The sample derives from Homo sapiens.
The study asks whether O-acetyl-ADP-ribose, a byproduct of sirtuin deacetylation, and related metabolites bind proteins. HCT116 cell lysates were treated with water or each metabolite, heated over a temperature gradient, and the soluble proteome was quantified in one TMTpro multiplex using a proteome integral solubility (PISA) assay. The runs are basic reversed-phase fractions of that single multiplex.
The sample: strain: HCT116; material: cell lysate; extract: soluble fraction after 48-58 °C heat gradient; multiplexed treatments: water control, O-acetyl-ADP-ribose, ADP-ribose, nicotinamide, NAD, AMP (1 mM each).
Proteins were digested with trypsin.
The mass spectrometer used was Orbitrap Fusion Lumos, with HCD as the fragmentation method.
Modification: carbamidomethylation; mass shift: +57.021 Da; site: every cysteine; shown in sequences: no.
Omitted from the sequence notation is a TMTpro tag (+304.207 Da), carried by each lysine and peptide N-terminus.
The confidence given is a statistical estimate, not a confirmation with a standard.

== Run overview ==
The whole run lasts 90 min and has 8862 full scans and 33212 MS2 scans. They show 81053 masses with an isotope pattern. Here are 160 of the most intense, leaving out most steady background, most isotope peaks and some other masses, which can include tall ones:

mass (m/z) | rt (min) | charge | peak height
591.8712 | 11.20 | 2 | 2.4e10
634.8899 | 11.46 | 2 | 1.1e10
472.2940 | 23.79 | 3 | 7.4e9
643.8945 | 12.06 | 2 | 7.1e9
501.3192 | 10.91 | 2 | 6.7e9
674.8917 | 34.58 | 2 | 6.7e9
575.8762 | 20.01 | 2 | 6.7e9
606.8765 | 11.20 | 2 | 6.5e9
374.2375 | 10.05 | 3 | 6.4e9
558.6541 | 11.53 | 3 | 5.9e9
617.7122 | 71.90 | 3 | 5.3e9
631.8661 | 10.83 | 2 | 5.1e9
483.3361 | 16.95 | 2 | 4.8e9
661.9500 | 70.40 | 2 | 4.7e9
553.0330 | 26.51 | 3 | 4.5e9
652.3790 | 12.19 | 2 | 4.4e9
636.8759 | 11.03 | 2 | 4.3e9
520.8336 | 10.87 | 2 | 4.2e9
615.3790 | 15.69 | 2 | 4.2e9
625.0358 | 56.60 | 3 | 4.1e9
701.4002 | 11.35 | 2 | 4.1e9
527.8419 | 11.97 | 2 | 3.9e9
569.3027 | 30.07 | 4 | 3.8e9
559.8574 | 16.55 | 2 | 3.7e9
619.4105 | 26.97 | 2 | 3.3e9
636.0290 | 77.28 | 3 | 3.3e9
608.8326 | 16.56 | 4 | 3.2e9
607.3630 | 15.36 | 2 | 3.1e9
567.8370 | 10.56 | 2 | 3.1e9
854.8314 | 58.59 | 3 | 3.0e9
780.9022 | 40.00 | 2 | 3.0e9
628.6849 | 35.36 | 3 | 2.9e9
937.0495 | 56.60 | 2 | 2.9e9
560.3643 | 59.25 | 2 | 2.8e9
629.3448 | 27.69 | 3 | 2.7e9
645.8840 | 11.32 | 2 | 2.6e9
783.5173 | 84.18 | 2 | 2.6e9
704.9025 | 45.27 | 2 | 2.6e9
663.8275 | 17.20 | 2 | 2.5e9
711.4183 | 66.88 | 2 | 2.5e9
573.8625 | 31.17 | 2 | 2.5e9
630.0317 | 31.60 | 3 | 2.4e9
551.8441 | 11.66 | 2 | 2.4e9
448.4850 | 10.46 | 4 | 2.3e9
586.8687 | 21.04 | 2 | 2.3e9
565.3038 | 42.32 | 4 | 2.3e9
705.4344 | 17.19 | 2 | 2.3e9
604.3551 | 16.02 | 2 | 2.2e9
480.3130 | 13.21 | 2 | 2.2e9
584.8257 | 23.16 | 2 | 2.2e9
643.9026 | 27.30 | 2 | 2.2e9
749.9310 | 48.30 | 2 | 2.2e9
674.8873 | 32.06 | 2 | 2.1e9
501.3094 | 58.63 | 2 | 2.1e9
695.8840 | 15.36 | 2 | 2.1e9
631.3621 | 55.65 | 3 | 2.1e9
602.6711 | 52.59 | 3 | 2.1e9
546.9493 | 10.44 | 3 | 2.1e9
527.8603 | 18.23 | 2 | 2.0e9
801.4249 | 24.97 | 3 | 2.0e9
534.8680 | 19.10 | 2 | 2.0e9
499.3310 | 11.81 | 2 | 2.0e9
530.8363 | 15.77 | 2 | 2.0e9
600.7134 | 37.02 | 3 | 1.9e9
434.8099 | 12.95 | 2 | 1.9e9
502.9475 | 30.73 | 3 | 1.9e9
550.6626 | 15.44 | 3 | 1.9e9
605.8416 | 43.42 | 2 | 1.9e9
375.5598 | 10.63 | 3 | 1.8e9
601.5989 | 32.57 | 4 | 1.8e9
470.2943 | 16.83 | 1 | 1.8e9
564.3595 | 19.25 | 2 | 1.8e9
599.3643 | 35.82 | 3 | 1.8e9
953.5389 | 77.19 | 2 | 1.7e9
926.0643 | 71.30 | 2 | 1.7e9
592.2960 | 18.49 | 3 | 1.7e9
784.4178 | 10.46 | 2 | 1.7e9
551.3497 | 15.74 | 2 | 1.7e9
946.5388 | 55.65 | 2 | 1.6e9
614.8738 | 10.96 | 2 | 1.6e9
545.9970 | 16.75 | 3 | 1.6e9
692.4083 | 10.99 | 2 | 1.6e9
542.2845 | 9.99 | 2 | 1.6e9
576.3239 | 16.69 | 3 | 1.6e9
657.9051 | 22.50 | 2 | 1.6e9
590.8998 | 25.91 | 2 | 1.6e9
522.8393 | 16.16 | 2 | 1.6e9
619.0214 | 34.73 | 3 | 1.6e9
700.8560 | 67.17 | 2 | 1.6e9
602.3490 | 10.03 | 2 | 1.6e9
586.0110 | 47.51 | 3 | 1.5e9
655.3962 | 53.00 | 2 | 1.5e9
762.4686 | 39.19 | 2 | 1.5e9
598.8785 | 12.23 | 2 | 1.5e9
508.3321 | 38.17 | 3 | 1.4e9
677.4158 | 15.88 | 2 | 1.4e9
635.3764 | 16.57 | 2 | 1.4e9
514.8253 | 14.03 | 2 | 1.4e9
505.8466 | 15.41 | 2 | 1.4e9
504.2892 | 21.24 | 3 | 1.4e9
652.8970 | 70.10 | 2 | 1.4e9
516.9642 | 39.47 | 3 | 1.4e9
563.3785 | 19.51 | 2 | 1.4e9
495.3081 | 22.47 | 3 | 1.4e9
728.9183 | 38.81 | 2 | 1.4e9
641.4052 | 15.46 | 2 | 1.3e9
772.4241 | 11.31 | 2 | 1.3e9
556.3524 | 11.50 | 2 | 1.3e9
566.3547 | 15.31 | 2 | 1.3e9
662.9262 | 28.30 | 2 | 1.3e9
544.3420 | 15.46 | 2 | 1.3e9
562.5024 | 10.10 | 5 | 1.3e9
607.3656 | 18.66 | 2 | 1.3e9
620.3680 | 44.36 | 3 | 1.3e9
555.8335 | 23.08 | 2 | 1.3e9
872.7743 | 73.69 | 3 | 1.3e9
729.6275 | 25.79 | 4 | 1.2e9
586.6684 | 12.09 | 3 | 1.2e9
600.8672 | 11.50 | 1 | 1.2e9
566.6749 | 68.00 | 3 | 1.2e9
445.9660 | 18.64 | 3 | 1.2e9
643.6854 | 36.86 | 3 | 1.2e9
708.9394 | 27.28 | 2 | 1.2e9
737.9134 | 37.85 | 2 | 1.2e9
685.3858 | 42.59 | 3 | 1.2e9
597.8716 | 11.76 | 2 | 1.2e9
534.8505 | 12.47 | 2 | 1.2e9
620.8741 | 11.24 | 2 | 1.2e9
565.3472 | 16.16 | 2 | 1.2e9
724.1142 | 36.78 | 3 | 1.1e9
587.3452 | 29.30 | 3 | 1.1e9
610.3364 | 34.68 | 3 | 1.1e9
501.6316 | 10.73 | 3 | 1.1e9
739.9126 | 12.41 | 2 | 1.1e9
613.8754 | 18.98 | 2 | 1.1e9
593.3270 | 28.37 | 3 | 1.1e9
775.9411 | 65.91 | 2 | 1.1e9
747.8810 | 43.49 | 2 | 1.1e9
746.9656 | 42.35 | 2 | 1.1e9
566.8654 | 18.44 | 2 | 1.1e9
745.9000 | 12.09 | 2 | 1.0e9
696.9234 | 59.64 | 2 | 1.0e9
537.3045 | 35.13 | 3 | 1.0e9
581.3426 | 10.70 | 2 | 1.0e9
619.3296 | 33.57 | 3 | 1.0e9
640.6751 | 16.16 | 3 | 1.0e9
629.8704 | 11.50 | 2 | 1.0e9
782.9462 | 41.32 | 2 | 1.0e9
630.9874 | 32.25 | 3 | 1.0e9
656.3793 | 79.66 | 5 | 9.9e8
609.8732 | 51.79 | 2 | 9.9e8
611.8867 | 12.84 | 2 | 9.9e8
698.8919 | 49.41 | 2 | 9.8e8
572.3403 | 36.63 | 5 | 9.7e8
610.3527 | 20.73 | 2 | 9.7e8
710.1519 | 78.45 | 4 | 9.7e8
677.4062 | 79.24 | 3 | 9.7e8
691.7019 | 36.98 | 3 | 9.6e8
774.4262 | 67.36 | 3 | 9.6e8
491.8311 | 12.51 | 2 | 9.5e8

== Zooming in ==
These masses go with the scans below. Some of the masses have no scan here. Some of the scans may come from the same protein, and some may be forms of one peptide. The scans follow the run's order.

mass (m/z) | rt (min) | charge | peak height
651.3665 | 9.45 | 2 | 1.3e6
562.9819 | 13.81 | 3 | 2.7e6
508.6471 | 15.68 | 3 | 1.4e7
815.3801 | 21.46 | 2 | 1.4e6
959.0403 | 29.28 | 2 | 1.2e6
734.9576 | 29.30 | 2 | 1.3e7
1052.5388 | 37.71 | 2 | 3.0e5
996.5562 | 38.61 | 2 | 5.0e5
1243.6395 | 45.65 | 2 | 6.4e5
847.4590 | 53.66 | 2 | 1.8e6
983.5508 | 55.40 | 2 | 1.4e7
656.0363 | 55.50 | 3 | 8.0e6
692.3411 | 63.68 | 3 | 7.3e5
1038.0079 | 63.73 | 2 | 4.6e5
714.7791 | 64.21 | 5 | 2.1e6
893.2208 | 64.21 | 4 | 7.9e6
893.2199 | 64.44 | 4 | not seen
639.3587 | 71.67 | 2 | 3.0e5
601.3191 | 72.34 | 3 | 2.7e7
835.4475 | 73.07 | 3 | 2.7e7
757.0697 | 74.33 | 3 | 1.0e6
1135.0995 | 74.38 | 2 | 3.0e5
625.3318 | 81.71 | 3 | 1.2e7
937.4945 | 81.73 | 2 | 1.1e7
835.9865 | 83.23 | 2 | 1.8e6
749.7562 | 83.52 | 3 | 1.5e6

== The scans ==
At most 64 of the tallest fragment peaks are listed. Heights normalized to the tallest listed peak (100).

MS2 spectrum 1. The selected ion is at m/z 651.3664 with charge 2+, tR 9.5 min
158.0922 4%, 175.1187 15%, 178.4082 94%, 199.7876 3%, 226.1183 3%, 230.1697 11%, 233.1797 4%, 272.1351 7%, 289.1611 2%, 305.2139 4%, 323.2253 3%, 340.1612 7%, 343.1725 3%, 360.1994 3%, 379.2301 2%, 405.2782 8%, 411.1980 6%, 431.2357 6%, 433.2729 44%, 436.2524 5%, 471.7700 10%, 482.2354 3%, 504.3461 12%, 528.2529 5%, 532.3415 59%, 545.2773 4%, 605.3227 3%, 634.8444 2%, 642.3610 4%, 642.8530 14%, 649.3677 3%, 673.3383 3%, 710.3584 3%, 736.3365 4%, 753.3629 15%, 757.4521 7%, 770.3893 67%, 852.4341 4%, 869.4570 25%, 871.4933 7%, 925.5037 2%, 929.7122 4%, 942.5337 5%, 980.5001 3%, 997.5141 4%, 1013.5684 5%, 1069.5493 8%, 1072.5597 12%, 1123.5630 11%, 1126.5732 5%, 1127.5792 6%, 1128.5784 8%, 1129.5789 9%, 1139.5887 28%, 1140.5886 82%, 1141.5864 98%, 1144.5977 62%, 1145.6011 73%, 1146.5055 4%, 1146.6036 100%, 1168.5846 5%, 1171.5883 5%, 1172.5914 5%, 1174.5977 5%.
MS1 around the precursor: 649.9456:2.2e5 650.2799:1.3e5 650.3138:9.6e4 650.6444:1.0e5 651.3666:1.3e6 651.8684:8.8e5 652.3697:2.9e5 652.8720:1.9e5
Fragment matches: 770.3893 = y7 | 532.3415 = b2 | 433.2729 = b1 | 869.4570 = y8 | 753.3629 = y7-NH3 | 175.1187 = y1 | 642.8530 = p-NH3++ | 504.3461 = a2 | 405.2782 = a1 | 871.4933 = b5 | 340.1612 = internal PQN | 757.4521 = b4 | 272.1351 = y2-NH3 | 431.2357 = y4 | 411.1980 = internal PQNA | 942.5337 = b6 | 528.2529 = y5-NH3 | 1013.5684 = b7 | 305.2139 = whole tag | 545.2773 = y5 | 158.0922 = y1-NH3 | 642.3610 = p-H2O++ | 852.4341 = y8-NH3 | 673.3383 = y6 | 482.2354 = internal PQNAA | 360.1994 = y3 | 343.1725 = y3-NH3 | 925.5037 = b6-NH3 | 289.1611 = y2
Shortlist:
1) QVPQNAANR, 0.99

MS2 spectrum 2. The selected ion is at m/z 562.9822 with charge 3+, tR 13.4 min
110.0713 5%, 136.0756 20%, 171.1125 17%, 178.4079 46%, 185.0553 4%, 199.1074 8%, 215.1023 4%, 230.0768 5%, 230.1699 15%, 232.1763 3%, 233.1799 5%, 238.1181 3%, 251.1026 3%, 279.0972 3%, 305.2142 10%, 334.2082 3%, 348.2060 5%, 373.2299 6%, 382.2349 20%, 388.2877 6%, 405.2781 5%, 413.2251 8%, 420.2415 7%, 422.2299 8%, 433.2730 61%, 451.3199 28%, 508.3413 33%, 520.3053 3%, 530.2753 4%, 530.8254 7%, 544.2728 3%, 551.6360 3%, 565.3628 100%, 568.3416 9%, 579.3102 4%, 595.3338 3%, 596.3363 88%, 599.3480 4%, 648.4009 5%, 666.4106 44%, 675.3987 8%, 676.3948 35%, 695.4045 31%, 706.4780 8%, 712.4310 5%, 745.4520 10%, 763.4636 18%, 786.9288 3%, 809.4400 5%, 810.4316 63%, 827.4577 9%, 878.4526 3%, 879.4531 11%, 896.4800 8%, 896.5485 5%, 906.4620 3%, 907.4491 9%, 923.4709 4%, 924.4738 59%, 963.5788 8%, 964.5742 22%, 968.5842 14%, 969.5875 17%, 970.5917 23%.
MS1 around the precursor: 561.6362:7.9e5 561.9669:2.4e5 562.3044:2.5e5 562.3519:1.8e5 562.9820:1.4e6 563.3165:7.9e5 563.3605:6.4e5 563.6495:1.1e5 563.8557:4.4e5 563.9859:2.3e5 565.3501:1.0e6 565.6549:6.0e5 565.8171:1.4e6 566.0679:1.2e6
Fragment matches: 565.3628 = y3 | 596.3363 = b2 | 810.4316 = b4 | 433.2730 = b1 | 924.4738 = b5 | 666.4106 = y4 | 508.3413 = y2 | 695.4045 = b3 | 451.3199 = y1 | 136.0756 = Y immonium | 382.2349 = y5++ | 763.4636 = y5 | 171.1125 = internal PT-CO | 305.2142 = whole tag | 745.4520 = y5-H2O | 907.4491 = b5-NH3 | 568.3416 = a2 | 896.4800 = a5 | 199.1074 = internal PT | 373.2299 = y5-H2O++ | 230.0768 = internal DN | 648.4009 = y4-H2O | 405.2781 = a1 | 579.3102 = b2-NH3 | 215.1023 = internal VD | 906.4620 = b5-H2O
Shortlist:
1) QYVDNPTGGK, 0.99

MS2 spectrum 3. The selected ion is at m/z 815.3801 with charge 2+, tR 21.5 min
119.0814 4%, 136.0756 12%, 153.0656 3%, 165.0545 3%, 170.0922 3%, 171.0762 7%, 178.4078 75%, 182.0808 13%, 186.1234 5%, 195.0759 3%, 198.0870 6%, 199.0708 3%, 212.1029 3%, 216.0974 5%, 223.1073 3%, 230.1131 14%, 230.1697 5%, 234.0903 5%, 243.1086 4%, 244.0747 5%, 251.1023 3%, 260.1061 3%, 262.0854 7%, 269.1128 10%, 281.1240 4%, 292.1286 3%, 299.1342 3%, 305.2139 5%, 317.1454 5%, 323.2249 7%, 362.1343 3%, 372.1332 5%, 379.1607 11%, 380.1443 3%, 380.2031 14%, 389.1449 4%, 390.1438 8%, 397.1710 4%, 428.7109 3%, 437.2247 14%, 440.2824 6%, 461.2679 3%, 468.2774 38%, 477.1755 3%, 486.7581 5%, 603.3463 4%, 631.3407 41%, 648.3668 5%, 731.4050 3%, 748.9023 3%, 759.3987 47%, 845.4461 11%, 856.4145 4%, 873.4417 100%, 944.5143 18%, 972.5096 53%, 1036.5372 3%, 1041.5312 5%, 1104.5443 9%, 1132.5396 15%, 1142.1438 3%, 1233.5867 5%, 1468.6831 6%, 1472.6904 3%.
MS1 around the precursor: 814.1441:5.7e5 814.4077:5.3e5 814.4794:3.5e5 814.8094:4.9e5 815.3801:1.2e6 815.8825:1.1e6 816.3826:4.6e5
Fragment matches: 873.4417 = b4 | 972.5096 = b5 | 759.3987 = b3 | 631.3407 = b2 | 468.2774 = b1 | 944.5143 = a5 | 1132.5396 = b6 | 230.1131 = internal TQ | 182.0808 = y1 | 136.0756 = Y immonium | 379.1607 = y3-H2O | 845.4461 = a4 | 269.1128 = y2 | 1104.5443 = a6 | 390.1438 = internal CTQ | 262.0854 = internal CT | 198.0870 = internal QS-H2O | 440.2824 = a1 | 317.1454 = internal TQS | 372.1332 = internal CTQ-H2O | 234.0903 = internal CT-CO | 1233.5867 = b7 | 244.0747 = internal CT-H2O | 305.2139 = whole tag | 216.0974 = internal QS | 397.1710 = y3 | 856.4145 = b4-NH3 | 243.1086 = internal QN | 603.3463 = a2 | 731.4050 = a3 | 292.1286 = internal YQ | 212.1029 = internal TQ-H2O | 251.1023 = y2-H2O | 380.1443 = y3-NH3 | 299.1342 = internal TQS-H2O | 260.1061 = internal VC | 477.1755 = internal CTQS
Shortlist:
1) YYQNVCTQSY, 0.99

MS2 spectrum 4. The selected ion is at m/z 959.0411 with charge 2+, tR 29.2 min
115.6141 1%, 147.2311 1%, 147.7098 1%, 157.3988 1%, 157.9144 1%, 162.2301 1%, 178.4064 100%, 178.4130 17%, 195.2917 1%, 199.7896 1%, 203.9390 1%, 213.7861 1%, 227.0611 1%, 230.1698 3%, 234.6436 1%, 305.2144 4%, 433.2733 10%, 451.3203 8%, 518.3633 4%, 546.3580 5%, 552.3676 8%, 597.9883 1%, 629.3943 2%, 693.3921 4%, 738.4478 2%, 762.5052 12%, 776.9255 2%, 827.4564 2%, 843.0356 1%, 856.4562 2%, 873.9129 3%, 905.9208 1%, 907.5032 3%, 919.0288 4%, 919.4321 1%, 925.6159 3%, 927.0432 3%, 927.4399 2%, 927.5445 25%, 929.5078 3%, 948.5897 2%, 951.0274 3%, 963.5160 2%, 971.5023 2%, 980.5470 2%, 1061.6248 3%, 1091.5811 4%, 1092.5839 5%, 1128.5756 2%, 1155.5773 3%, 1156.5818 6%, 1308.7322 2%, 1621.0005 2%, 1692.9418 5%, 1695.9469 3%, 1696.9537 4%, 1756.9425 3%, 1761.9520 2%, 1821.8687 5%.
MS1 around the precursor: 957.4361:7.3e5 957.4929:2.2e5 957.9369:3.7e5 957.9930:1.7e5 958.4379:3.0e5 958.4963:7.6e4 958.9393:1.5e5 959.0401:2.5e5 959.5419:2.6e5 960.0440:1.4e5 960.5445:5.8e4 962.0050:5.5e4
Fragment matches: 762.5052 = y4 | 433.2733 = b1 | 552.3676 = y2 | 451.3203 = y1 | 1092.5839 = b7-CH4SO M+1 | 546.3580 = b2 | 1091.5811 = b7-CH4SO | 518.3633 = a2 | 693.3921 = b3 | 305.2144 = whole tag | 927.0432 = p-CH4SO++ | 1155.5773 = b7 | 1061.6248 = y7 | 856.4562 = b4 | 629.3943 = b3-CH4SO | 963.5160 = b6-CH4SO
Shortlist:
1) QIM[Oxidation]YNGQPITK, 0.99

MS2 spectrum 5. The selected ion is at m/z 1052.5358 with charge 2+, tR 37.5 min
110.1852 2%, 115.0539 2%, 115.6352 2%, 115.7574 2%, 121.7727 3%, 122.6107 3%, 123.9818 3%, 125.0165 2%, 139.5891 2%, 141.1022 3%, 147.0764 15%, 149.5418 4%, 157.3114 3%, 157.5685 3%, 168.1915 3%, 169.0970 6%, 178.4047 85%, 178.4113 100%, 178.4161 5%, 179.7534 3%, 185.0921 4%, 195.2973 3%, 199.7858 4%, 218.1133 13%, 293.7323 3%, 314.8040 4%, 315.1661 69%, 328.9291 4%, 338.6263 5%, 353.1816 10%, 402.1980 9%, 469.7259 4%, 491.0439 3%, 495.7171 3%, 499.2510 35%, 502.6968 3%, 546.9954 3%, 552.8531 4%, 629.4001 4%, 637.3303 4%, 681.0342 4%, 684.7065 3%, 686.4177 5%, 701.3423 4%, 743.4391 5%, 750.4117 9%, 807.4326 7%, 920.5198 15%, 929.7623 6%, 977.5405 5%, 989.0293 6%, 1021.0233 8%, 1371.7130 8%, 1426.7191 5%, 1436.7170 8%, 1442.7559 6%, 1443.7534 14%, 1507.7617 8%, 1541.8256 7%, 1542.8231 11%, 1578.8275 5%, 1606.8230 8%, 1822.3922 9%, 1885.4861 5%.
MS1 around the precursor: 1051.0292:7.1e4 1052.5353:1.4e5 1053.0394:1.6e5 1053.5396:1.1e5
Fragment matches: 315.1661 = y3 | 499.2510 = y5 | 147.0764 = y1 | 920.5198 = b6 | 218.1133 = y2 | 1542.8231 = b13-CH4SO M+1 | 353.1816 = internal PSPA | 750.4117 = b4 | 402.1980 = y4 | 1371.7130 = b11-CH4SO | 807.4326 = b5 | 1541.8256 = b13-CH4SO | 1442.7559 = b12-CH4SO | 977.5405 = b7 | 686.4177 = b4-CH4SO | 743.4391 = b5-CH4SO | 637.3303 = b3
Shortlist:
1) M[Oxidation]GQLGLGNQTDAVPSPAQ, 0.99

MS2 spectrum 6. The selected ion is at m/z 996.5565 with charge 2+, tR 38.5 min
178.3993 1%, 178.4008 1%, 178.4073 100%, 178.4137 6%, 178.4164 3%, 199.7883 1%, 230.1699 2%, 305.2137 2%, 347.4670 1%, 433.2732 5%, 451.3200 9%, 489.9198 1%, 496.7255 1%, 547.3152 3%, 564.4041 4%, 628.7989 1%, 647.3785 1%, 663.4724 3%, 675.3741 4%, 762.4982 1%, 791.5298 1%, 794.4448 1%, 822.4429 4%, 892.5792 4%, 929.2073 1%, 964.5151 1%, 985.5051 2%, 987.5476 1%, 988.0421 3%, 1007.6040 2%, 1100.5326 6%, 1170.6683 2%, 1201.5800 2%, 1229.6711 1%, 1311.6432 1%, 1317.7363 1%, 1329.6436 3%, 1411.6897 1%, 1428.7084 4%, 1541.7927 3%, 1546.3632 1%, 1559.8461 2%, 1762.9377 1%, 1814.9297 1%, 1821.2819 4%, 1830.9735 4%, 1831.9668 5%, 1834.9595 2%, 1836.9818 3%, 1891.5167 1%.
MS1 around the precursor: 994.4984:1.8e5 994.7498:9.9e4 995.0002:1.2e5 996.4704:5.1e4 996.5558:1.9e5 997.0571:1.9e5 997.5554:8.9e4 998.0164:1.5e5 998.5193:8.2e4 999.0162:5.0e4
Fragment matches: 451.3200 = y1 | 1100.5326 = b6 | 433.2732 = b1 | 822.4429 = b4 | 564.4041 = y2 | 1428.7084 = b9 | 892.5792 = y5 | 675.3741 = b3 | 1329.6436 = b8 | 1541.7927 = b10 | 988.0421 = p-NH3++ | 663.4724 = y3 | 547.3152 = b2 | 1201.5800 = b7 | 985.5051 = b5 | 1007.6040 = y6 | 1170.6683 = y7 | 1559.8461 = y10 | 305.2137 = whole tag | 647.3785 = a3 | 791.5298 = y4 | 1411.6897 = b9-NH3 | 1317.7363 = y8 | 794.4448 = a4 | 987.5476 = p-H2O++
Shortlist:
1) QNQFYDTQVIK, 0.99

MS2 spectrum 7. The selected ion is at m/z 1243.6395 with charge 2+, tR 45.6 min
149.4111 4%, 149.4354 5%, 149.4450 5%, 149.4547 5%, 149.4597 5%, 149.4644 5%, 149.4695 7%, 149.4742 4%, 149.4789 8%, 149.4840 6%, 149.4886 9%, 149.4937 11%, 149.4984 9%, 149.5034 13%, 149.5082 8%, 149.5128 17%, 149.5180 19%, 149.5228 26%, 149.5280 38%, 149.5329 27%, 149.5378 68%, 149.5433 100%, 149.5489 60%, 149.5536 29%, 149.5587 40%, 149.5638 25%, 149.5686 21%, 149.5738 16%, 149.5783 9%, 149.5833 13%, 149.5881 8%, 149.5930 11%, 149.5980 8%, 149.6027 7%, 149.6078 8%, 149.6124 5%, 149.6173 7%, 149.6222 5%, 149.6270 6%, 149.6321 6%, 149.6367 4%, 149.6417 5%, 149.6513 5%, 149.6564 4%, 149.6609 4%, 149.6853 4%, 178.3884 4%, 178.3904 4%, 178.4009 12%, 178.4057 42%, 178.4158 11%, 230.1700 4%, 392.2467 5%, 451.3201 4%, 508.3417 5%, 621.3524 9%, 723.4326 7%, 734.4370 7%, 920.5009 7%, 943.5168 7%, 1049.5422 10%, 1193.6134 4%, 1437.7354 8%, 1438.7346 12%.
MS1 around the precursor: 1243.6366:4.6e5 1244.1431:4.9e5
Fragment matches: 1438.7346 = y11 M+1 | 1049.5422 = b7 | 621.3524 = b3 | 1437.7354 = y11 | 943.5168 = y7 | 723.4326 = y5 | 920.5009 = b6 | 734.4370 = b4 | 392.2467 = b1 | 508.3417 = y2 | 1193.6134 = y9 | 451.3201 = y1
Shortlist:
1) STQLGEEPFSYGYGGTGK, 0.90

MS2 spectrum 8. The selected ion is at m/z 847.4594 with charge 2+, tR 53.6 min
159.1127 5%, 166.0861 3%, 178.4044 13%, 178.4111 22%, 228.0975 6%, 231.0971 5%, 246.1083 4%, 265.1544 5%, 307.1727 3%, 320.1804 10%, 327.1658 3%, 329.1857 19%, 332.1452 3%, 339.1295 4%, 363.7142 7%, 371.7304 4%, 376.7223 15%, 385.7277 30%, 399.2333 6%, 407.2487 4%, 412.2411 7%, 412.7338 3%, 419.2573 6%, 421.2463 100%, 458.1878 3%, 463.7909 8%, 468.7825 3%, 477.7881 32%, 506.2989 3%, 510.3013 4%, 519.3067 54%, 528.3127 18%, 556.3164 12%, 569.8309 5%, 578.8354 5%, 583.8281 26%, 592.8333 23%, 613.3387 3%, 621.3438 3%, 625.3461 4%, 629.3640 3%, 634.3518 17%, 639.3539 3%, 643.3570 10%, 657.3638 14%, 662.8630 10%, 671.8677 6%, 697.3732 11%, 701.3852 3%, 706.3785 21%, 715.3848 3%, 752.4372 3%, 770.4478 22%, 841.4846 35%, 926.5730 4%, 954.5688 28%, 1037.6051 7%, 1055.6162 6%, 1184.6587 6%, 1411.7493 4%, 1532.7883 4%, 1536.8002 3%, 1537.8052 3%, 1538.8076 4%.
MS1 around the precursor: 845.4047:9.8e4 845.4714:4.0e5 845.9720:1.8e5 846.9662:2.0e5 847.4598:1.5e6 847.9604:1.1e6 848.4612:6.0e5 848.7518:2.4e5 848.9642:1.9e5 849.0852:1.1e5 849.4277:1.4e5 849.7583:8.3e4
Fragment matches: 519.3067 = b7-H2O++ | 841.4846 = b5 | 477.7881 = b6++ | 954.5688 = b6 | 583.8281 = b8-H2O++ | 592.8333 = b8++ | 770.4478 = b4 | 706.3785 = b11-H2O++ | 528.3127 = b7++ | 634.3518 = b9-H2O++ | 657.3638 = b3 | 556.3164 = b2 | 643.3570 = b9++ | 662.8630 = b10-H2O++ | 1037.6051 = b7-H2O | 1184.6587 = b8 | 671.8677 = b10++ | 419.2573 = b1 | 228.0975 = internal TGS-H2O | 1055.6162 = b7 | 265.1544 = y2 | 231.0971 = internal TE | 926.5730 = a6 | 246.1083 = internal TGS | 1411.7493 = b11-H2O | 332.1452 = internal TET | 629.3640 = a3 | 752.4372 = b4-H2O | 715.3848 = b11++ | 468.7825 = b6-H2O++ | 166.0861 = y1 | 639.3539 = b3-H2O
Shortlist:
1) NHTLALTETGSVF, 0.99

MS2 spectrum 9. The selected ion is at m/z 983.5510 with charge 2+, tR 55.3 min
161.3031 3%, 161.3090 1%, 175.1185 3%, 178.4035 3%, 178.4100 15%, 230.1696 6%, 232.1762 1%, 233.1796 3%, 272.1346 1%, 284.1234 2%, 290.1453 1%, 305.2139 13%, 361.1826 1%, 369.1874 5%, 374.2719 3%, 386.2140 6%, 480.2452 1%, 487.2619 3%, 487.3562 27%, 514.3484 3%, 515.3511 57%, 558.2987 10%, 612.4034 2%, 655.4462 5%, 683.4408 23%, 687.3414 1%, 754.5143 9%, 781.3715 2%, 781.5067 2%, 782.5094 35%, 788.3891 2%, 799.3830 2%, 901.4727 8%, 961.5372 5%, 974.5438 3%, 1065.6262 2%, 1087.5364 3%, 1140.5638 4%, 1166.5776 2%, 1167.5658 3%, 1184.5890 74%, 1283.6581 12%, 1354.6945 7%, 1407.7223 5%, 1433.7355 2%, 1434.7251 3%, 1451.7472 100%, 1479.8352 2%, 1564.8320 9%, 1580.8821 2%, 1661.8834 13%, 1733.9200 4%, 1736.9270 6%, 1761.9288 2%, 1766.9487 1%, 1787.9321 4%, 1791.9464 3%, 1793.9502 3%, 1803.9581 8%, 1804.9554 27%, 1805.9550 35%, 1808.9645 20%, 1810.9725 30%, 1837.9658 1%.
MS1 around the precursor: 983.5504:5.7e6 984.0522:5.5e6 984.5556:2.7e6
Fragment matches: 1451.7472 = y14 | 1184.5890 = y11 | 515.3511 = b2 | 782.5094 = b5 | 487.3562 = a2 | 683.4408 = b4 | 305.2139 = whole tag | 1283.6581 = y12 | 558.2987 = y5 | 1564.8320 = y15 | 754.5143 = a5 | 901.4727 = y8 | 1354.6945 = y13 | 386.2140 = y3 | 369.1874 = y3-NH3 | 655.4462 = a4 | 1434.7251 = y14-NH3 | 1167.5658 = y11-NH3 | 175.1185 = y1 | 1087.5364 = y10 | 374.2719 = a1 | 974.5438 = p-H2O++ | 487.2619 = y4 | 1580.8821 = b13 | 1433.7355 = y14-H2O | 788.3891 = y7 | 1065.6262 = b8 | 1166.5776 = y11-H2O | 284.1234 = internal PGE | 1479.8352 = b12 | 612.4034 = b3 | 687.3414 = y6 | 272.1346 = y2-NH3
Shortlist:
1) PLPAVPGELTEATPNR, 0.99

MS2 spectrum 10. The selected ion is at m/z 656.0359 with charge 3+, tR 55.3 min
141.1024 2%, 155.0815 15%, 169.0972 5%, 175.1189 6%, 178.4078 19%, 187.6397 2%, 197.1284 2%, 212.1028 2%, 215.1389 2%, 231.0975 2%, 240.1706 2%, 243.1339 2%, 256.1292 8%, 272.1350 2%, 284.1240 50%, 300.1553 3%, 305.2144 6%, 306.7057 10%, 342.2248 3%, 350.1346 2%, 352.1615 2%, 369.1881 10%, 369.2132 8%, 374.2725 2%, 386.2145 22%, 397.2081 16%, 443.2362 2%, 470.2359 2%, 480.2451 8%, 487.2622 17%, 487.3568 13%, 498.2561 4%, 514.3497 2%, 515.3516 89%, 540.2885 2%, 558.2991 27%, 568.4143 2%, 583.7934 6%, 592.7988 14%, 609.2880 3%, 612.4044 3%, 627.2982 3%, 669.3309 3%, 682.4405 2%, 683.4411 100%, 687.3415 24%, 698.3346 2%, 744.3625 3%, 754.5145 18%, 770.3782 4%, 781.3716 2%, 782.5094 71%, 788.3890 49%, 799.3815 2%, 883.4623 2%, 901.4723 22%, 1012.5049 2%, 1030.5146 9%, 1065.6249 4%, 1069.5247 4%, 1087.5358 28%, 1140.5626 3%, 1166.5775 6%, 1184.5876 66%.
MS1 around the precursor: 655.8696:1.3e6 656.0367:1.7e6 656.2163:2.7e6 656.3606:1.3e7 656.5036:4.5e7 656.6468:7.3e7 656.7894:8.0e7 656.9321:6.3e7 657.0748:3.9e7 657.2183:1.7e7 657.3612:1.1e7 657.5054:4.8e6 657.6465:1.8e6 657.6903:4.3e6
The same neutral mass as scan 9, at another charge and at about the same time. Shared peaks include that scan's y3, y4, y5, y6, y7, y8, y10 and y11.
Fragment matches: 683.4411 = b4 | 515.3516 = b2 | 782.5094 = b5 | 1184.5876 = y11 | 284.1240 = internal PGE | 788.3890 = y7 | 1087.5358 = y10 | 558.2991 = y5 | 687.3415 = y6 | 901.4723 = y8 | 386.2145 = y3 | 754.5145 = a5 | 487.2622 = y4 | 397.2081 = internal PGEL | 155.0815 = internal PG | 592.7988 = y11++ | 487.3568 = a2 | 369.1881 = y3-NH3 | 1030.5146 = y9 | 1166.5775 = y11-H2O | 583.7934 = y11-H2O++ | 305.2144 = whole tag | 175.1189 = y1 | 169.0972 = internal PA | 770.3782 = y7-H2O | 1065.6249 = b8 | 1069.5247 = y10-H2O | 498.2561 = internal PGELT | 612.4044 = b3 | 669.3309 = y6-H2O | 627.2982 = internal PGELTE | 300.1553 = internal GEL | 141.1024 = internal PA-CO | 540.2885 = y5-H2O | 1012.5049 = y9-H2O | 883.4623 = y8-H2O | 215.1389 = internal LT | 272.1350 = y2-NH3 | 243.1339 = internal EL | 212.1028 = internal PN | 374.2725 = a1 | 231.0975 = internal TE | 197.1284 = internal VP | 470.2359 = y4-NH3
Shortlist:
1) PLPAVPGELTEATPNR, 0.99

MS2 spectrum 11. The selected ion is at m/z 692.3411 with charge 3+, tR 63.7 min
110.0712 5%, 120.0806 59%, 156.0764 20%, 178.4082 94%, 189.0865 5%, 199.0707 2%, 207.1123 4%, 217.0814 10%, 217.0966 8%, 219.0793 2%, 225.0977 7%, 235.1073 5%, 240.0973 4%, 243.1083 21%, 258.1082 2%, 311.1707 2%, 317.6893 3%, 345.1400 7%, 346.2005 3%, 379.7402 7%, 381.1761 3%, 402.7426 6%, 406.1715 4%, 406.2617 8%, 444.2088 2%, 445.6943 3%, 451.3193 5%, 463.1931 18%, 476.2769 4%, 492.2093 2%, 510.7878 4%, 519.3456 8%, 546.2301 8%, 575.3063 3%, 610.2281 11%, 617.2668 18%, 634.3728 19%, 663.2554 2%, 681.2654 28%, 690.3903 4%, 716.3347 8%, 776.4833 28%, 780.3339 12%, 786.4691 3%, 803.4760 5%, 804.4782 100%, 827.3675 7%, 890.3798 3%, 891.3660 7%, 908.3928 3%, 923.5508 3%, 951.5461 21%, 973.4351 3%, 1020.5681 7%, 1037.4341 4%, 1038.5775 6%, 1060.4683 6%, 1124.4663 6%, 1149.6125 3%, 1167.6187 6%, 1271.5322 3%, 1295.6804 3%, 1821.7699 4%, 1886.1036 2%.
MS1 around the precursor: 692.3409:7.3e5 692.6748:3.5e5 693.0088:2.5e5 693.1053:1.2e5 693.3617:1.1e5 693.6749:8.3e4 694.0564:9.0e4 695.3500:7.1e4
Fragment matches: 804.4782 = b5 | 120.0806 = F immonium | 776.4833 = a5 | 681.2654 = y6 | 243.1083 = y2 | 951.5461 = b6 | 156.0764 = y1 | 634.3728 = b3 | 463.1931 = y4 | 617.2668 = y6-CH4SO | 780.3339 = y7 | 610.2281 = y5 | 217.0814 = internal SE | 406.2617 = b1 | 546.2301 = y5-CH4SO | 716.3347 = y7-CH4SO | 519.3456 = b2 | 217.0966 = internal FS-H2O | 345.1400 = internal SEQ | 225.0977 = y2-H2O | 1020.5681 = b7-H2O | 891.3660 = y8-NH3 | 1124.4663 = y10 | 1060.4683 = y10-CH4SO | 1167.6187 = b8 | 1038.5775 = b7 | 110.0712 = H immonium | 189.0865 = internal SE-CO | 235.1073 = internal FS | 240.0973 = internal EQ-H2O | 207.1123 = internal FS-CO | 1037.4341 = y9 | 406.1715 = y3 | 908.3928 = y8 | 973.4351 = y9-CH4SO | 1295.6804 = b9 | 786.4691 = b5-H2O | 445.6943 = y8-H2O++ | 890.3798 = y8-H2O | 923.5508 = a6 | 1271.5322 = y11 | 1149.6125 = b8-H2O | 258.1082 = internal EQ | 199.0707 = internal SE-H2O | 492.2093 = internal FSEQ | 444.2088 = internal SEQV | 219.0793 = internal AM[Oxidation] | 663.2554 = y6-H2O
Shortlist:
1) TLDGIFSEQVAM[Oxidation]GYSH, 0.99

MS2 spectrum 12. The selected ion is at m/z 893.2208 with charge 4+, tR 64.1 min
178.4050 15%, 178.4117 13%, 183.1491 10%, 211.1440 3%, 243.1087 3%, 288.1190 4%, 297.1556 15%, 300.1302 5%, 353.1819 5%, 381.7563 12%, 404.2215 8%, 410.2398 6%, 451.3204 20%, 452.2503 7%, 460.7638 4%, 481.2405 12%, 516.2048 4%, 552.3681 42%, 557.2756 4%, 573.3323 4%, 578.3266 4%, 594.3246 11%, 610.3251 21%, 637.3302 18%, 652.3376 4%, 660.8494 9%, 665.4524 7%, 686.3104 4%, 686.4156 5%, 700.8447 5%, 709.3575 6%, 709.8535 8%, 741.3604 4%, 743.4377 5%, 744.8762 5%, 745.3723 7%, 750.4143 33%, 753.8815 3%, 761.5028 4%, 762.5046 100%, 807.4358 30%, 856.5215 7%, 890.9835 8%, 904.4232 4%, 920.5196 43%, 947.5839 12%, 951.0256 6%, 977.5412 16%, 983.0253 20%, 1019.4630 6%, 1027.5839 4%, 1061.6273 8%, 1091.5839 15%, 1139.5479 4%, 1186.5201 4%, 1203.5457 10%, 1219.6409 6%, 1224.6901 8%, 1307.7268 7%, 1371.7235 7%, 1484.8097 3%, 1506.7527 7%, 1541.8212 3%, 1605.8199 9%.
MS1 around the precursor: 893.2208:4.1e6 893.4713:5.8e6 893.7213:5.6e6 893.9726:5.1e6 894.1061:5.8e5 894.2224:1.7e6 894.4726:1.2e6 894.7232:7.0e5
Against scan 5, this peptide measures about 1465.80 Da heavier. Shared peaks include that scan's b3, b4, b5, b6 and b7.
Fragment matches: 762.5046 = y4 | 920.5196 = b6 | 552.3681 = y2 | 750.4143 = b4 | 807.4358 = b5 | 983.0253 = y15++ | 451.3204 = y1 | 637.3302 = b3 | 977.5412 = b7 | 297.1556 = internal PAQ | 1091.5839 = b8 | 947.5839 = y6 | 481.2405 = internal PSPAQ | 381.7563 = y4++ | 594.3246 = internal PSPAQI | 183.1491 = internal PI-CO | 1605.8199 = b13 | 1061.6273 = y7 | 890.9835 = y13++ | 1224.6901 = y8 | 1371.7235 = y9 | 452.2503 = b1 | 665.4524 = y3 | 856.5215 = b6-CH4SO | 1307.7268 = y9-CH4SO | 1506.7527 = b12 | 951.0256 = y15-CH4SO++ | 1219.6409 = b9 | 410.2398 = internal PAQI | 686.4156 = b4-CH4SO | 353.1819 = internal PSPA | 300.1302 = internal GNQ | 743.4377 = b5-CH4SO | 288.1190 = internal TDA | 1027.5839 = b8-CH4SO | 557.2756 = internal PAQIM[Oxidation] | 573.3323 = b3-CH4SO | 243.1087 = internal NQ | 1541.8212 = b13-CH4SO | 1484.8097 = y10 | 211.1440 = internal PI
Shortlist:
1) M[Oxidation]GQLGLGNQTDAVPSPAQIM[Oxidation]YNGQPITK, 0.99

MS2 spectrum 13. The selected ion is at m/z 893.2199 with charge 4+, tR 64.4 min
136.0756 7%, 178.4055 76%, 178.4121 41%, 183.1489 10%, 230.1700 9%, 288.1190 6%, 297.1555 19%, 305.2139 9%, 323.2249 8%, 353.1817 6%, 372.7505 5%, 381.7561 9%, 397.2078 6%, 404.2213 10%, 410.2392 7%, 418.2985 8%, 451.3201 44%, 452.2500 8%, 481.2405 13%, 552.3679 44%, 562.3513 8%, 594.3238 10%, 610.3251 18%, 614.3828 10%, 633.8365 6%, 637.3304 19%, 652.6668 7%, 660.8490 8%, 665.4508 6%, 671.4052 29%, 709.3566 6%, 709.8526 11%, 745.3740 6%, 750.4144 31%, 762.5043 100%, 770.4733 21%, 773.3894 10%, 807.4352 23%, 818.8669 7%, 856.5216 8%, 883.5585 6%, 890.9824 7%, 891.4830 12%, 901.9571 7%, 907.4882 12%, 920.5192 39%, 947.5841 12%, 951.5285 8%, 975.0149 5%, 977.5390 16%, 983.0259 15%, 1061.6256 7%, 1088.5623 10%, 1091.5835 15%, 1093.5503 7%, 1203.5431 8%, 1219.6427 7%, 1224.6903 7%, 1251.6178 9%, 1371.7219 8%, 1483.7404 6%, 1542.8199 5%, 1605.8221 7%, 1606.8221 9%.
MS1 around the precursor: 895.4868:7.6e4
The same precursor as scan 12 and at about the same time. Recurring here: that scan's y4, y4++, y6, y7, y8, y9, y13++ and y15++.
Fragment matches: 762.5043 = y4 | 552.3679 = y2 | 451.3201 = y1 | 920.5192 = b6 | 750.4144 = b4 | 807.4352 = b5 | 637.3304 = b3 | 297.1555 = internal PAQ | 977.5390 = b7 | 1091.5835 = b8 | 983.0259 = y15++ | 481.2405 = internal PSPAQ | 947.5841 = y6 | 891.4830 = y13++ M+1 | 594.3238 = internal PSPAQI | 381.7561 = y4++ | 305.2139 = whole tag | 1606.8221 = b13 M+1 | 1371.7219 = y9 | 856.5216 = b6-CH4SO | 452.2500 = b1 | 410.2392 = internal PAQI | 1224.6903 = y8 | 1061.6256 = y7 | 1605.8221 = b13 | 1219.6427 = b9 | 890.9824 = y13++ | 136.0756 = Y immonium | 353.1817 = internal PSPA | 665.4508 = y3 | 288.1190 = internal TDA | 372.7505 = y4-H2O++
Shortlist:
1) M[Oxidation]GQLGLGNQTDAVPSPAQIM[Oxidation]YNGQPITK, 0.99

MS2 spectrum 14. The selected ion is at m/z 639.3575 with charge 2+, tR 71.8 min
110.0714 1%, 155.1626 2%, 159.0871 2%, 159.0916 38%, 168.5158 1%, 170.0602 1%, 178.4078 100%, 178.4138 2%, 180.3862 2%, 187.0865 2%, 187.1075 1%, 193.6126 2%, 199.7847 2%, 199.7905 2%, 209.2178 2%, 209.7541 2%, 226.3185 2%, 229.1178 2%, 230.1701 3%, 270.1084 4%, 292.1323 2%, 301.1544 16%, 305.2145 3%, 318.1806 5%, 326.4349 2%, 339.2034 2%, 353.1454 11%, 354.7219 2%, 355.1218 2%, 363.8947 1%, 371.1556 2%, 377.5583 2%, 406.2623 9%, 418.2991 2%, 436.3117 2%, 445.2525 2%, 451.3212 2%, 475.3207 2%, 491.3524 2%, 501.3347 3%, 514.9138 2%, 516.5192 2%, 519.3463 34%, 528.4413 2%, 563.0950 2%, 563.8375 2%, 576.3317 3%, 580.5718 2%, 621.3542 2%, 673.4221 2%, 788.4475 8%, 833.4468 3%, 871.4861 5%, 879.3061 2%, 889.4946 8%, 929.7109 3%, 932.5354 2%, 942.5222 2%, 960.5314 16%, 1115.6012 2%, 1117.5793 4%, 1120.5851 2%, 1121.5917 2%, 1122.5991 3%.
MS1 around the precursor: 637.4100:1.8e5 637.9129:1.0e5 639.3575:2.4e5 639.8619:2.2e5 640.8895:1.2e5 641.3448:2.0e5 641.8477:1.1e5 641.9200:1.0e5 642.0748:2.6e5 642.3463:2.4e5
Fragment matches: 159.0916 = W immonium | 519.3463 = b2 | 960.5314 = b7 | 406.2623 = b1 | 788.4475 = b5 | 889.4946 = b6 | 318.1806 = y2 | 871.4861 = b6-H2O | 270.1084 = internal PGD | 305.2145 = whole tag | 501.3347 = b2-H2O | 491.3524 = a2 | 942.5222 = b7-H2O | 932.5354 = a7 | 371.1556 = internal PGDT | 673.4221 = b4
Shortlist:
1) TIPGDTAWL, 0.99

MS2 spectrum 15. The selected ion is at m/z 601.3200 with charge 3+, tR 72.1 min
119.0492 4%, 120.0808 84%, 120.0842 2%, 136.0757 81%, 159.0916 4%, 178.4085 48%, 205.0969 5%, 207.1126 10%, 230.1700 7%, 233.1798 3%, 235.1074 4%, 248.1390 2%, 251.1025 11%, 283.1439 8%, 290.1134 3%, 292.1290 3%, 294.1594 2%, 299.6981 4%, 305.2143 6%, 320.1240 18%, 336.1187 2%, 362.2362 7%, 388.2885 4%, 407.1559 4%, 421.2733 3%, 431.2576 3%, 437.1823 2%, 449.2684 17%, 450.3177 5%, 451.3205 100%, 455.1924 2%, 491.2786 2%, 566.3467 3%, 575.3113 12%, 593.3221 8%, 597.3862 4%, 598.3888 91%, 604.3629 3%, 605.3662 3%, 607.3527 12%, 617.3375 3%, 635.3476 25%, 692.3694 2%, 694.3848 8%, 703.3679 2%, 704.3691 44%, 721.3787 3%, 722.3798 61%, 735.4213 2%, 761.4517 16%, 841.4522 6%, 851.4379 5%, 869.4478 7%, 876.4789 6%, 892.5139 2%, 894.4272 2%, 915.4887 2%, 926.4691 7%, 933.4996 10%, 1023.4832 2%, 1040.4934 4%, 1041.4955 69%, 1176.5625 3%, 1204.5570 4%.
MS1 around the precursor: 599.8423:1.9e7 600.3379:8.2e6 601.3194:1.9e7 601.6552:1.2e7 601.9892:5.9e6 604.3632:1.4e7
Fragment matches: 451.3205 = y1 | 598.3888 = y2 | 120.0808 = F immonium | 136.0757 = Y immonium | 1041.4955 = b7 | 722.3798 = b4 | 704.3691 = b4-H2O | 635.3476 = b3 | 320.1240 = internal FGD | 449.2684 = b2 | 761.4517 = y3 | 607.3527 = a3 | 207.1126 = internal SF-CO | 933.4996 = y5 | 694.3848 = a4 | 869.4478 = b5 | 926.4691 = b6 | 362.2362 = b1 | 876.4789 = y4 | 841.4522 = a5 | 305.2143 = whole tag | 851.4379 = b5-H2O | 205.0969 = internal FG | 407.1559 = internal SFGD | 159.0916 = W immonium | 235.1074 = internal SF | 1204.5570 = b8 | 299.6981 = y2++ | 617.3375 = b3-H2O | 292.1290 = internal SFG | 421.2733 = a2 | 1176.5625 = a8 | 431.2576 = b2-H2O | 915.4887 = y5-H2O | 1023.4832 = b7-H2O | 336.1187 = internal GDY
Shortlist:
1) GSWSFGDYFK, 0.99

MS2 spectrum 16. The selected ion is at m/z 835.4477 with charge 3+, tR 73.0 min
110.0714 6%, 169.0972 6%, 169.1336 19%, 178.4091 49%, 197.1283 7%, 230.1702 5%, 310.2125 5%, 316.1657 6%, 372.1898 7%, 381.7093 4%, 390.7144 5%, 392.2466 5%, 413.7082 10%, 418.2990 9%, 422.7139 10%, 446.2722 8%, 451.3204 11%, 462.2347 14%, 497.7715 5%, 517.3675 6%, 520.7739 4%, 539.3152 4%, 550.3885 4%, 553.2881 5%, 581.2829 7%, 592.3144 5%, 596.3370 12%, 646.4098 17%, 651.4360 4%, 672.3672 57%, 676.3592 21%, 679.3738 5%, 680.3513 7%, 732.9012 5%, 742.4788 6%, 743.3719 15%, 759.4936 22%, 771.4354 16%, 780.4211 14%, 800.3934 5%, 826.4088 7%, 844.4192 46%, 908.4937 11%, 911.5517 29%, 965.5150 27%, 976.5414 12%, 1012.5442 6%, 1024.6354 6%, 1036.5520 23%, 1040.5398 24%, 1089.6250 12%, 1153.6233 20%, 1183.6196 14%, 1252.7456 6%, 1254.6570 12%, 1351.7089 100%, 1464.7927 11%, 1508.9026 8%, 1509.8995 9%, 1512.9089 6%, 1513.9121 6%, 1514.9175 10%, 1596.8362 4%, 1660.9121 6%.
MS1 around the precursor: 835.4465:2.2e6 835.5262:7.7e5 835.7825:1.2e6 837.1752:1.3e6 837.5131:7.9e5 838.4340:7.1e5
Fragment matches: 1351.7089 = y13 | 672.3672 = y6 | 844.4192 = b5 | 965.5150 = y9 | 1040.5398 = b7 | 1036.5520 = y10 | 676.3592 = y13++ | 1153.6233 = b8 | 169.1336 = internal PV-CO | 771.4354 = y7 | 743.3719 = b4 | 1183.6196 = y11 | 780.4211 = b5-CH4SO | 976.5414 = b7-CH4SO | 1254.6570 = y12 | 596.3370 = b3 | 1089.6250 = b8-CH4SO | 1464.7927 = y14 | 908.4937 = y8 | 446.2722 = y4 | 581.2829 = internal PAFAGH | 826.4088 = b5-H2O | 197.1283 = internal PV | 1660.9121 = y16 | 1012.5442 = a7 | 316.1657 = internal PAF | 110.0714 = H immonium | 169.0972 = internal PA | 592.3144 = y11++ | 732.9012 = y14++ | 679.3738 = b4-CH4SO | 392.2466 = b1 | 310.2125 = internal PVL | 1596.8362 = b13 | 539.3152 = b2
Shortlist:
1) SFGM[Oxidation]TPVLPAFAGHVPEAVTR, 0.99
Likely also present: LVELPYTVK (2+), giving 451.3204 = y1 | 517.3675 = b2 | 550.3885 = y2 | 646.4098 = b3 | 651.4360 = y3 | 759.4936 = b4 | 911.5517 = y5 | 1024.6354 = y6 | 1252.7456 = y8

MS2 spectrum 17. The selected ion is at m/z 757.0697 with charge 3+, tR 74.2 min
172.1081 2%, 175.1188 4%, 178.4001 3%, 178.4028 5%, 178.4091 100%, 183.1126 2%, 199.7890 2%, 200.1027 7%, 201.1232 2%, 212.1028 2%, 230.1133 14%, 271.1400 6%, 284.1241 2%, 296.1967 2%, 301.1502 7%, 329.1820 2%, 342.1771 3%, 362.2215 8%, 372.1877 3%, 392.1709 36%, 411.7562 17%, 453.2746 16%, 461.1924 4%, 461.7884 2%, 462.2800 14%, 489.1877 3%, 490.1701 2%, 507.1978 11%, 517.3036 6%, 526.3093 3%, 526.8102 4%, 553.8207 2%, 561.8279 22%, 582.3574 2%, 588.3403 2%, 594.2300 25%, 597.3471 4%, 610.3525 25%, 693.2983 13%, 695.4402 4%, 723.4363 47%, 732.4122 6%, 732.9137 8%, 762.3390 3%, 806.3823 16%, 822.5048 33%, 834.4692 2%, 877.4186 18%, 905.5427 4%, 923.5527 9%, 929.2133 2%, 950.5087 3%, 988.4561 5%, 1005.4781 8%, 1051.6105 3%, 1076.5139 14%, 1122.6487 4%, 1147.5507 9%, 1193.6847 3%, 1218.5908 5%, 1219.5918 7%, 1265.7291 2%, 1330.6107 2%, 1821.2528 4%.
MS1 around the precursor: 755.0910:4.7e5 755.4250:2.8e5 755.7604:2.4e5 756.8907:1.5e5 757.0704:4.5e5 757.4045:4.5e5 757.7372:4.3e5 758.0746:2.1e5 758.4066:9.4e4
Fragment matches: 723.4363 = b4 | 392.1709 = y3 | 822.5048 = b5 | 610.3525 = b3 | 594.2300 = y5 | 877.4186 = y8 | 806.3823 = y7 | 230.1133 = internal TQ | 1076.5139 = y10 | 693.2983 = y6 | 507.1978 = y4 | 923.5527 = b6 | 1147.5507 = y11 | 1005.4781 = y9 | 301.1502 = internal TQA | 200.1027 = internal QA | 1219.5918 = y12 M+1 | 271.1400 = internal QAA | 1218.5908 = y12 | 988.4561 = y9-NH3 | 905.5427 = b6-H2O | 175.1188 = y1 | 695.4402 = a4 | 1122.6487 = b8 | 342.1771 = internal QAAA | 1051.6105 = b7 | 1193.6847 = b9 | 489.1877 = y4-H2O | 372.1877 = internal TQAA | 183.1126 = internal VT-H2O | 212.1028 = internal TQ-H2O | 201.1232 = internal VT | 329.1820 = internal VTQ | 172.1081 = internal QA-CO | 582.3574 = a3 | 490.1701 = y4-NH3
Shortlist:
1) GTFLVTQAAAQALVSN[Deamidated]GCR, 0.99

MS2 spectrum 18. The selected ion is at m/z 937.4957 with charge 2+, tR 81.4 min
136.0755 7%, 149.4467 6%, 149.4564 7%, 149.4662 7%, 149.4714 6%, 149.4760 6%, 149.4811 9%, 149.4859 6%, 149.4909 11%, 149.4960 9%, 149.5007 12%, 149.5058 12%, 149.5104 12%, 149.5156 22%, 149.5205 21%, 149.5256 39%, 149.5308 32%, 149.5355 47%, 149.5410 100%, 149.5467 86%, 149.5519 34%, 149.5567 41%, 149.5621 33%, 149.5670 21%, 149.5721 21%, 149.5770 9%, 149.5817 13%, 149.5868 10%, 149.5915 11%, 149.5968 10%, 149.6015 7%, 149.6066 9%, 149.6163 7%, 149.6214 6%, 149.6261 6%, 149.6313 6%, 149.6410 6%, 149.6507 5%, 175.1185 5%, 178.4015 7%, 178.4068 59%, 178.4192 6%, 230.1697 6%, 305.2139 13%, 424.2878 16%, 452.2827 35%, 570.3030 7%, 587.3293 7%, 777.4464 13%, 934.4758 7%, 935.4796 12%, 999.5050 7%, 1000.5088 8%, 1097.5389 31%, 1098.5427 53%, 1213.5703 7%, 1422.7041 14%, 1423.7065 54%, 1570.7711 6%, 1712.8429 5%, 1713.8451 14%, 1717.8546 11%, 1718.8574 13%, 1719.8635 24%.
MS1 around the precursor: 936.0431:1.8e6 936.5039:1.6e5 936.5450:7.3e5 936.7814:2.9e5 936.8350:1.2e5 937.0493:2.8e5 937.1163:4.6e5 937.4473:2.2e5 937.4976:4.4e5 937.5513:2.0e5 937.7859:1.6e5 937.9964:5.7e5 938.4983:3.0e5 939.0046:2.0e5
Fragment matches: 452.2827 = b1 | 1097.5389 = y9 | 424.2878 = a1 | 1422.7041 = y12 | 305.2139 = whole tag | 777.4464 = b4 | 587.3293 = y5 | 136.0755 = Y immonium | 570.3030 = y5-NH3 | 934.4758 = y8 | 175.1185 = y1
Shortlist:
1) FPIDYPYSPPAFR, 0.90

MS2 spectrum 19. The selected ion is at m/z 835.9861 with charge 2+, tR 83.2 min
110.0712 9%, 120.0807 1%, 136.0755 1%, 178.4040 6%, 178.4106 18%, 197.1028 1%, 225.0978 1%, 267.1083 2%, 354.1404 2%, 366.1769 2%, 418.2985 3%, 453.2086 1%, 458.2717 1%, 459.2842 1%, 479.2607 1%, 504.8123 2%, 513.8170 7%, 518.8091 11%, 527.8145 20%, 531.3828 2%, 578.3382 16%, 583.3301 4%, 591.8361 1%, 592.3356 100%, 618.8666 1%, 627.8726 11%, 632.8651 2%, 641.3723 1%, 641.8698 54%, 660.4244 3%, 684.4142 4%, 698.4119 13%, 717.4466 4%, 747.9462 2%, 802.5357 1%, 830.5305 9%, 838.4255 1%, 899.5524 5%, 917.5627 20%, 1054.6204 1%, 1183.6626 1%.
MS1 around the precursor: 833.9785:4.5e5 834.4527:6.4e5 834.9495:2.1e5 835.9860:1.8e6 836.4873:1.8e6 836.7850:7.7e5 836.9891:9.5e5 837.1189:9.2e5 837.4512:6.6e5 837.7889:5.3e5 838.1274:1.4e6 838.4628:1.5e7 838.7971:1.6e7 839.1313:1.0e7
Fragment matches: 592.3356 = b8++ | 641.8698 = b9++ | 917.5627 = b6 | 527.8145 = b7++ | 698.4119 = b10++ | 518.8091 = b7-H2O++ | 110.0712 = H immonium | 830.5305 = b5 | 899.5524 = b6-H2O | 583.3301 = b8-H2O++ | 717.4466 = b4 | 660.4244 = b3 | 418.2985 = b1 | 267.1083 = internal HE | 354.1404 = internal SHE | 531.3828 = b2 | 632.8651 = b9-H2O++ | 747.9462 = b11++ | 366.1769 = internal HEV | 1183.6626 = b8 | 802.5357 = a5 | 453.2086 = internal SHEV | 197.1028 = internal SH-CO | 1054.6204 = b7 | 225.0978 = internal SH | 479.2607 = internal HEVI
Shortlist:
1) LIEGLSHEVIVSA, 0.99

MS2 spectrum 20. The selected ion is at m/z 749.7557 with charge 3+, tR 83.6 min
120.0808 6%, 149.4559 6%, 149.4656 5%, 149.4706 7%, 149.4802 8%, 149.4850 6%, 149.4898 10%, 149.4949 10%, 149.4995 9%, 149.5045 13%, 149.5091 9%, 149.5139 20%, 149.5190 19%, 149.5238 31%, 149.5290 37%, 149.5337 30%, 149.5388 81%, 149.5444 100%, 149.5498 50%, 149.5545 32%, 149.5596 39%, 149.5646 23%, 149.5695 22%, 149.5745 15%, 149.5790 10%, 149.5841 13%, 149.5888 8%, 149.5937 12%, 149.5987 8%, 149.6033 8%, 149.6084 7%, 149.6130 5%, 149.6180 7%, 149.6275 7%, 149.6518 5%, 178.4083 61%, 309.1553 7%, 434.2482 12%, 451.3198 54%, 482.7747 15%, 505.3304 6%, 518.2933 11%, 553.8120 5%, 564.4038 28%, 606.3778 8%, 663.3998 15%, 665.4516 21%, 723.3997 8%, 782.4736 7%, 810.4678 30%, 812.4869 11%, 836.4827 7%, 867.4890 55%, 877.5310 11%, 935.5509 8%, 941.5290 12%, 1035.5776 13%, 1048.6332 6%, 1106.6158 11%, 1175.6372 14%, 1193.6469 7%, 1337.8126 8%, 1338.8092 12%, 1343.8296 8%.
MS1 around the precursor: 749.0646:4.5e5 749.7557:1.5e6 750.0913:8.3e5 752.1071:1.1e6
Fragment matches: 867.4890 = b6 | 451.3198 = y1 | 810.4678 = b5 | 564.4038 = y2 | 665.4516 = y3 | 663.3998 = b4 | 1175.6372 = b10-H2O | 1035.5776 = b8 | 941.5290 = y5 | 877.5310 = y5-CH4SO | 1106.6158 = b9 | 812.4869 = y4 | 606.3778 = b3 | 1193.6469 = b10 | 782.4736 = a5 | 505.3304 = b2 | 120.0808 = F immonium
Shortlist:
1) SLTGFGPAASIEM[Oxidation]TLK, 0.99

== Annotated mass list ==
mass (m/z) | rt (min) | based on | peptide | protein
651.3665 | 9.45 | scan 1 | QVPQNAANR | AARS1
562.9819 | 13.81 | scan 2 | QYVDNPTGGK | MED13L
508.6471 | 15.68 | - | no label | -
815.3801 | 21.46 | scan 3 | YYQNVCTQSY | NAGLU
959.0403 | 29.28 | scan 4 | QIM[Oxidation]YNGQPITK | RCC2
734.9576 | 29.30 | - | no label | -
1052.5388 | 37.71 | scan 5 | M[Oxidation]GQLGLGNQTDAVPSPAQ | RCC2
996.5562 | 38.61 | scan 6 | QNQFYDTQVIK | HNRNPUL1
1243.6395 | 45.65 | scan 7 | STQLGEEPFSYGYGGTGK | HNRNPUL1
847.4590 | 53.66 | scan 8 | NHTLALTETGSVF | RCC2
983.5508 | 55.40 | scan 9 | PLPAVPGELTEATPNR | NAGLU
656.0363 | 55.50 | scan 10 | PLPAVPGELTEATPNR | NAGLU
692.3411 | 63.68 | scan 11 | TLDGIFSEQVAM[Oxidation]GYSH | RCC2
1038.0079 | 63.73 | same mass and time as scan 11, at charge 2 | TLDGIFSEQVAM[Oxidation]GYSH | RCC2
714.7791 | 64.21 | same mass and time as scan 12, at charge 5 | M[Oxidation]GQLGLGNQTDAVPSPAQIM[Oxidation]YNGQPITK | RCC2
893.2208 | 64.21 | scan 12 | M[Oxidation]GQLGLGNQTDAVPSPAQIM[Oxidation]YNGQPITK | RCC2
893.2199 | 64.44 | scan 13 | M[Oxidation]GQLGLGNQTDAVPSPAQIM[Oxidation]YNGQPITK | RCC2
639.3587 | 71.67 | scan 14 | TIPGDTAWL | AARS1
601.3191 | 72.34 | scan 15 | GSWSFGDYFK | AARS1
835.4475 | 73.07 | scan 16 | SFGM[Oxidation]TPVLPAFAGHVPEAVTR | NAGLU
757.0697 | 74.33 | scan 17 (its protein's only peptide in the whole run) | GTFLVTQAAAQALVSN[Deamidated]GCR | HSD17B8 (rests on one peptide)
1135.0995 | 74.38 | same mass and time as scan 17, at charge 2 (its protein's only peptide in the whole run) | GTFLVTQAAAQALVSN[Deamidated]GCR | HSD17B8 (rests on one peptide)
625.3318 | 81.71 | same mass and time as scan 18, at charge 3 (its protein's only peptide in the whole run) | FPIDYPYSPPAFR | CDC34 (rests on one peptide)
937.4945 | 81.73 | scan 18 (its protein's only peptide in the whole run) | FPIDYPYSPPAFR | CDC34 (rests on one peptide)
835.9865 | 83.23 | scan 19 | LIEGLSHEVIVSA | RCC2
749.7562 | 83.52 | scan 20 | SLTGFGPAASIEM[Oxidation]TLK | MED13L

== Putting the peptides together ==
- Scans 1, 14 and 15: 3 peptides of Alanine--tRNA ligase, cytoplasmic (AARS1, P49588). These scans cover residues 102-111, 405-413 and 904-912 of its 968 residues.
- Scans 2 and 20: 2 peptides of Mediator of RNA polymerase II transcription subunit 13-like (MED13L, Q71F56). These scans cover residues 1284-1293 and 1770-1785 of its 2210 residues.
- Scans 3, 9, 10 and 16: 3 peptides of Alpha-N-acetylglucosaminidase (NAGLU, P54802). These scans cover residues 113-128, 131-140 and 235-255 of its 743 residues.
- Scans 4, 5, 8, 11, 12, 13 and 19: 6 peptides of Protein RCC2 (RCC2, Q9P258). These scans cover residues 195-207, 212-224, 231-258 and 480-495 of its 522 residues.
- Scans 6 and 7: 2 peptides of Heterogeneous nuclear ribonucleoprotein U-like protein 1 (HNRNPUL1, Q9BUJ2). These scans cover residues 107-117 and 292-309 of its 856 residues.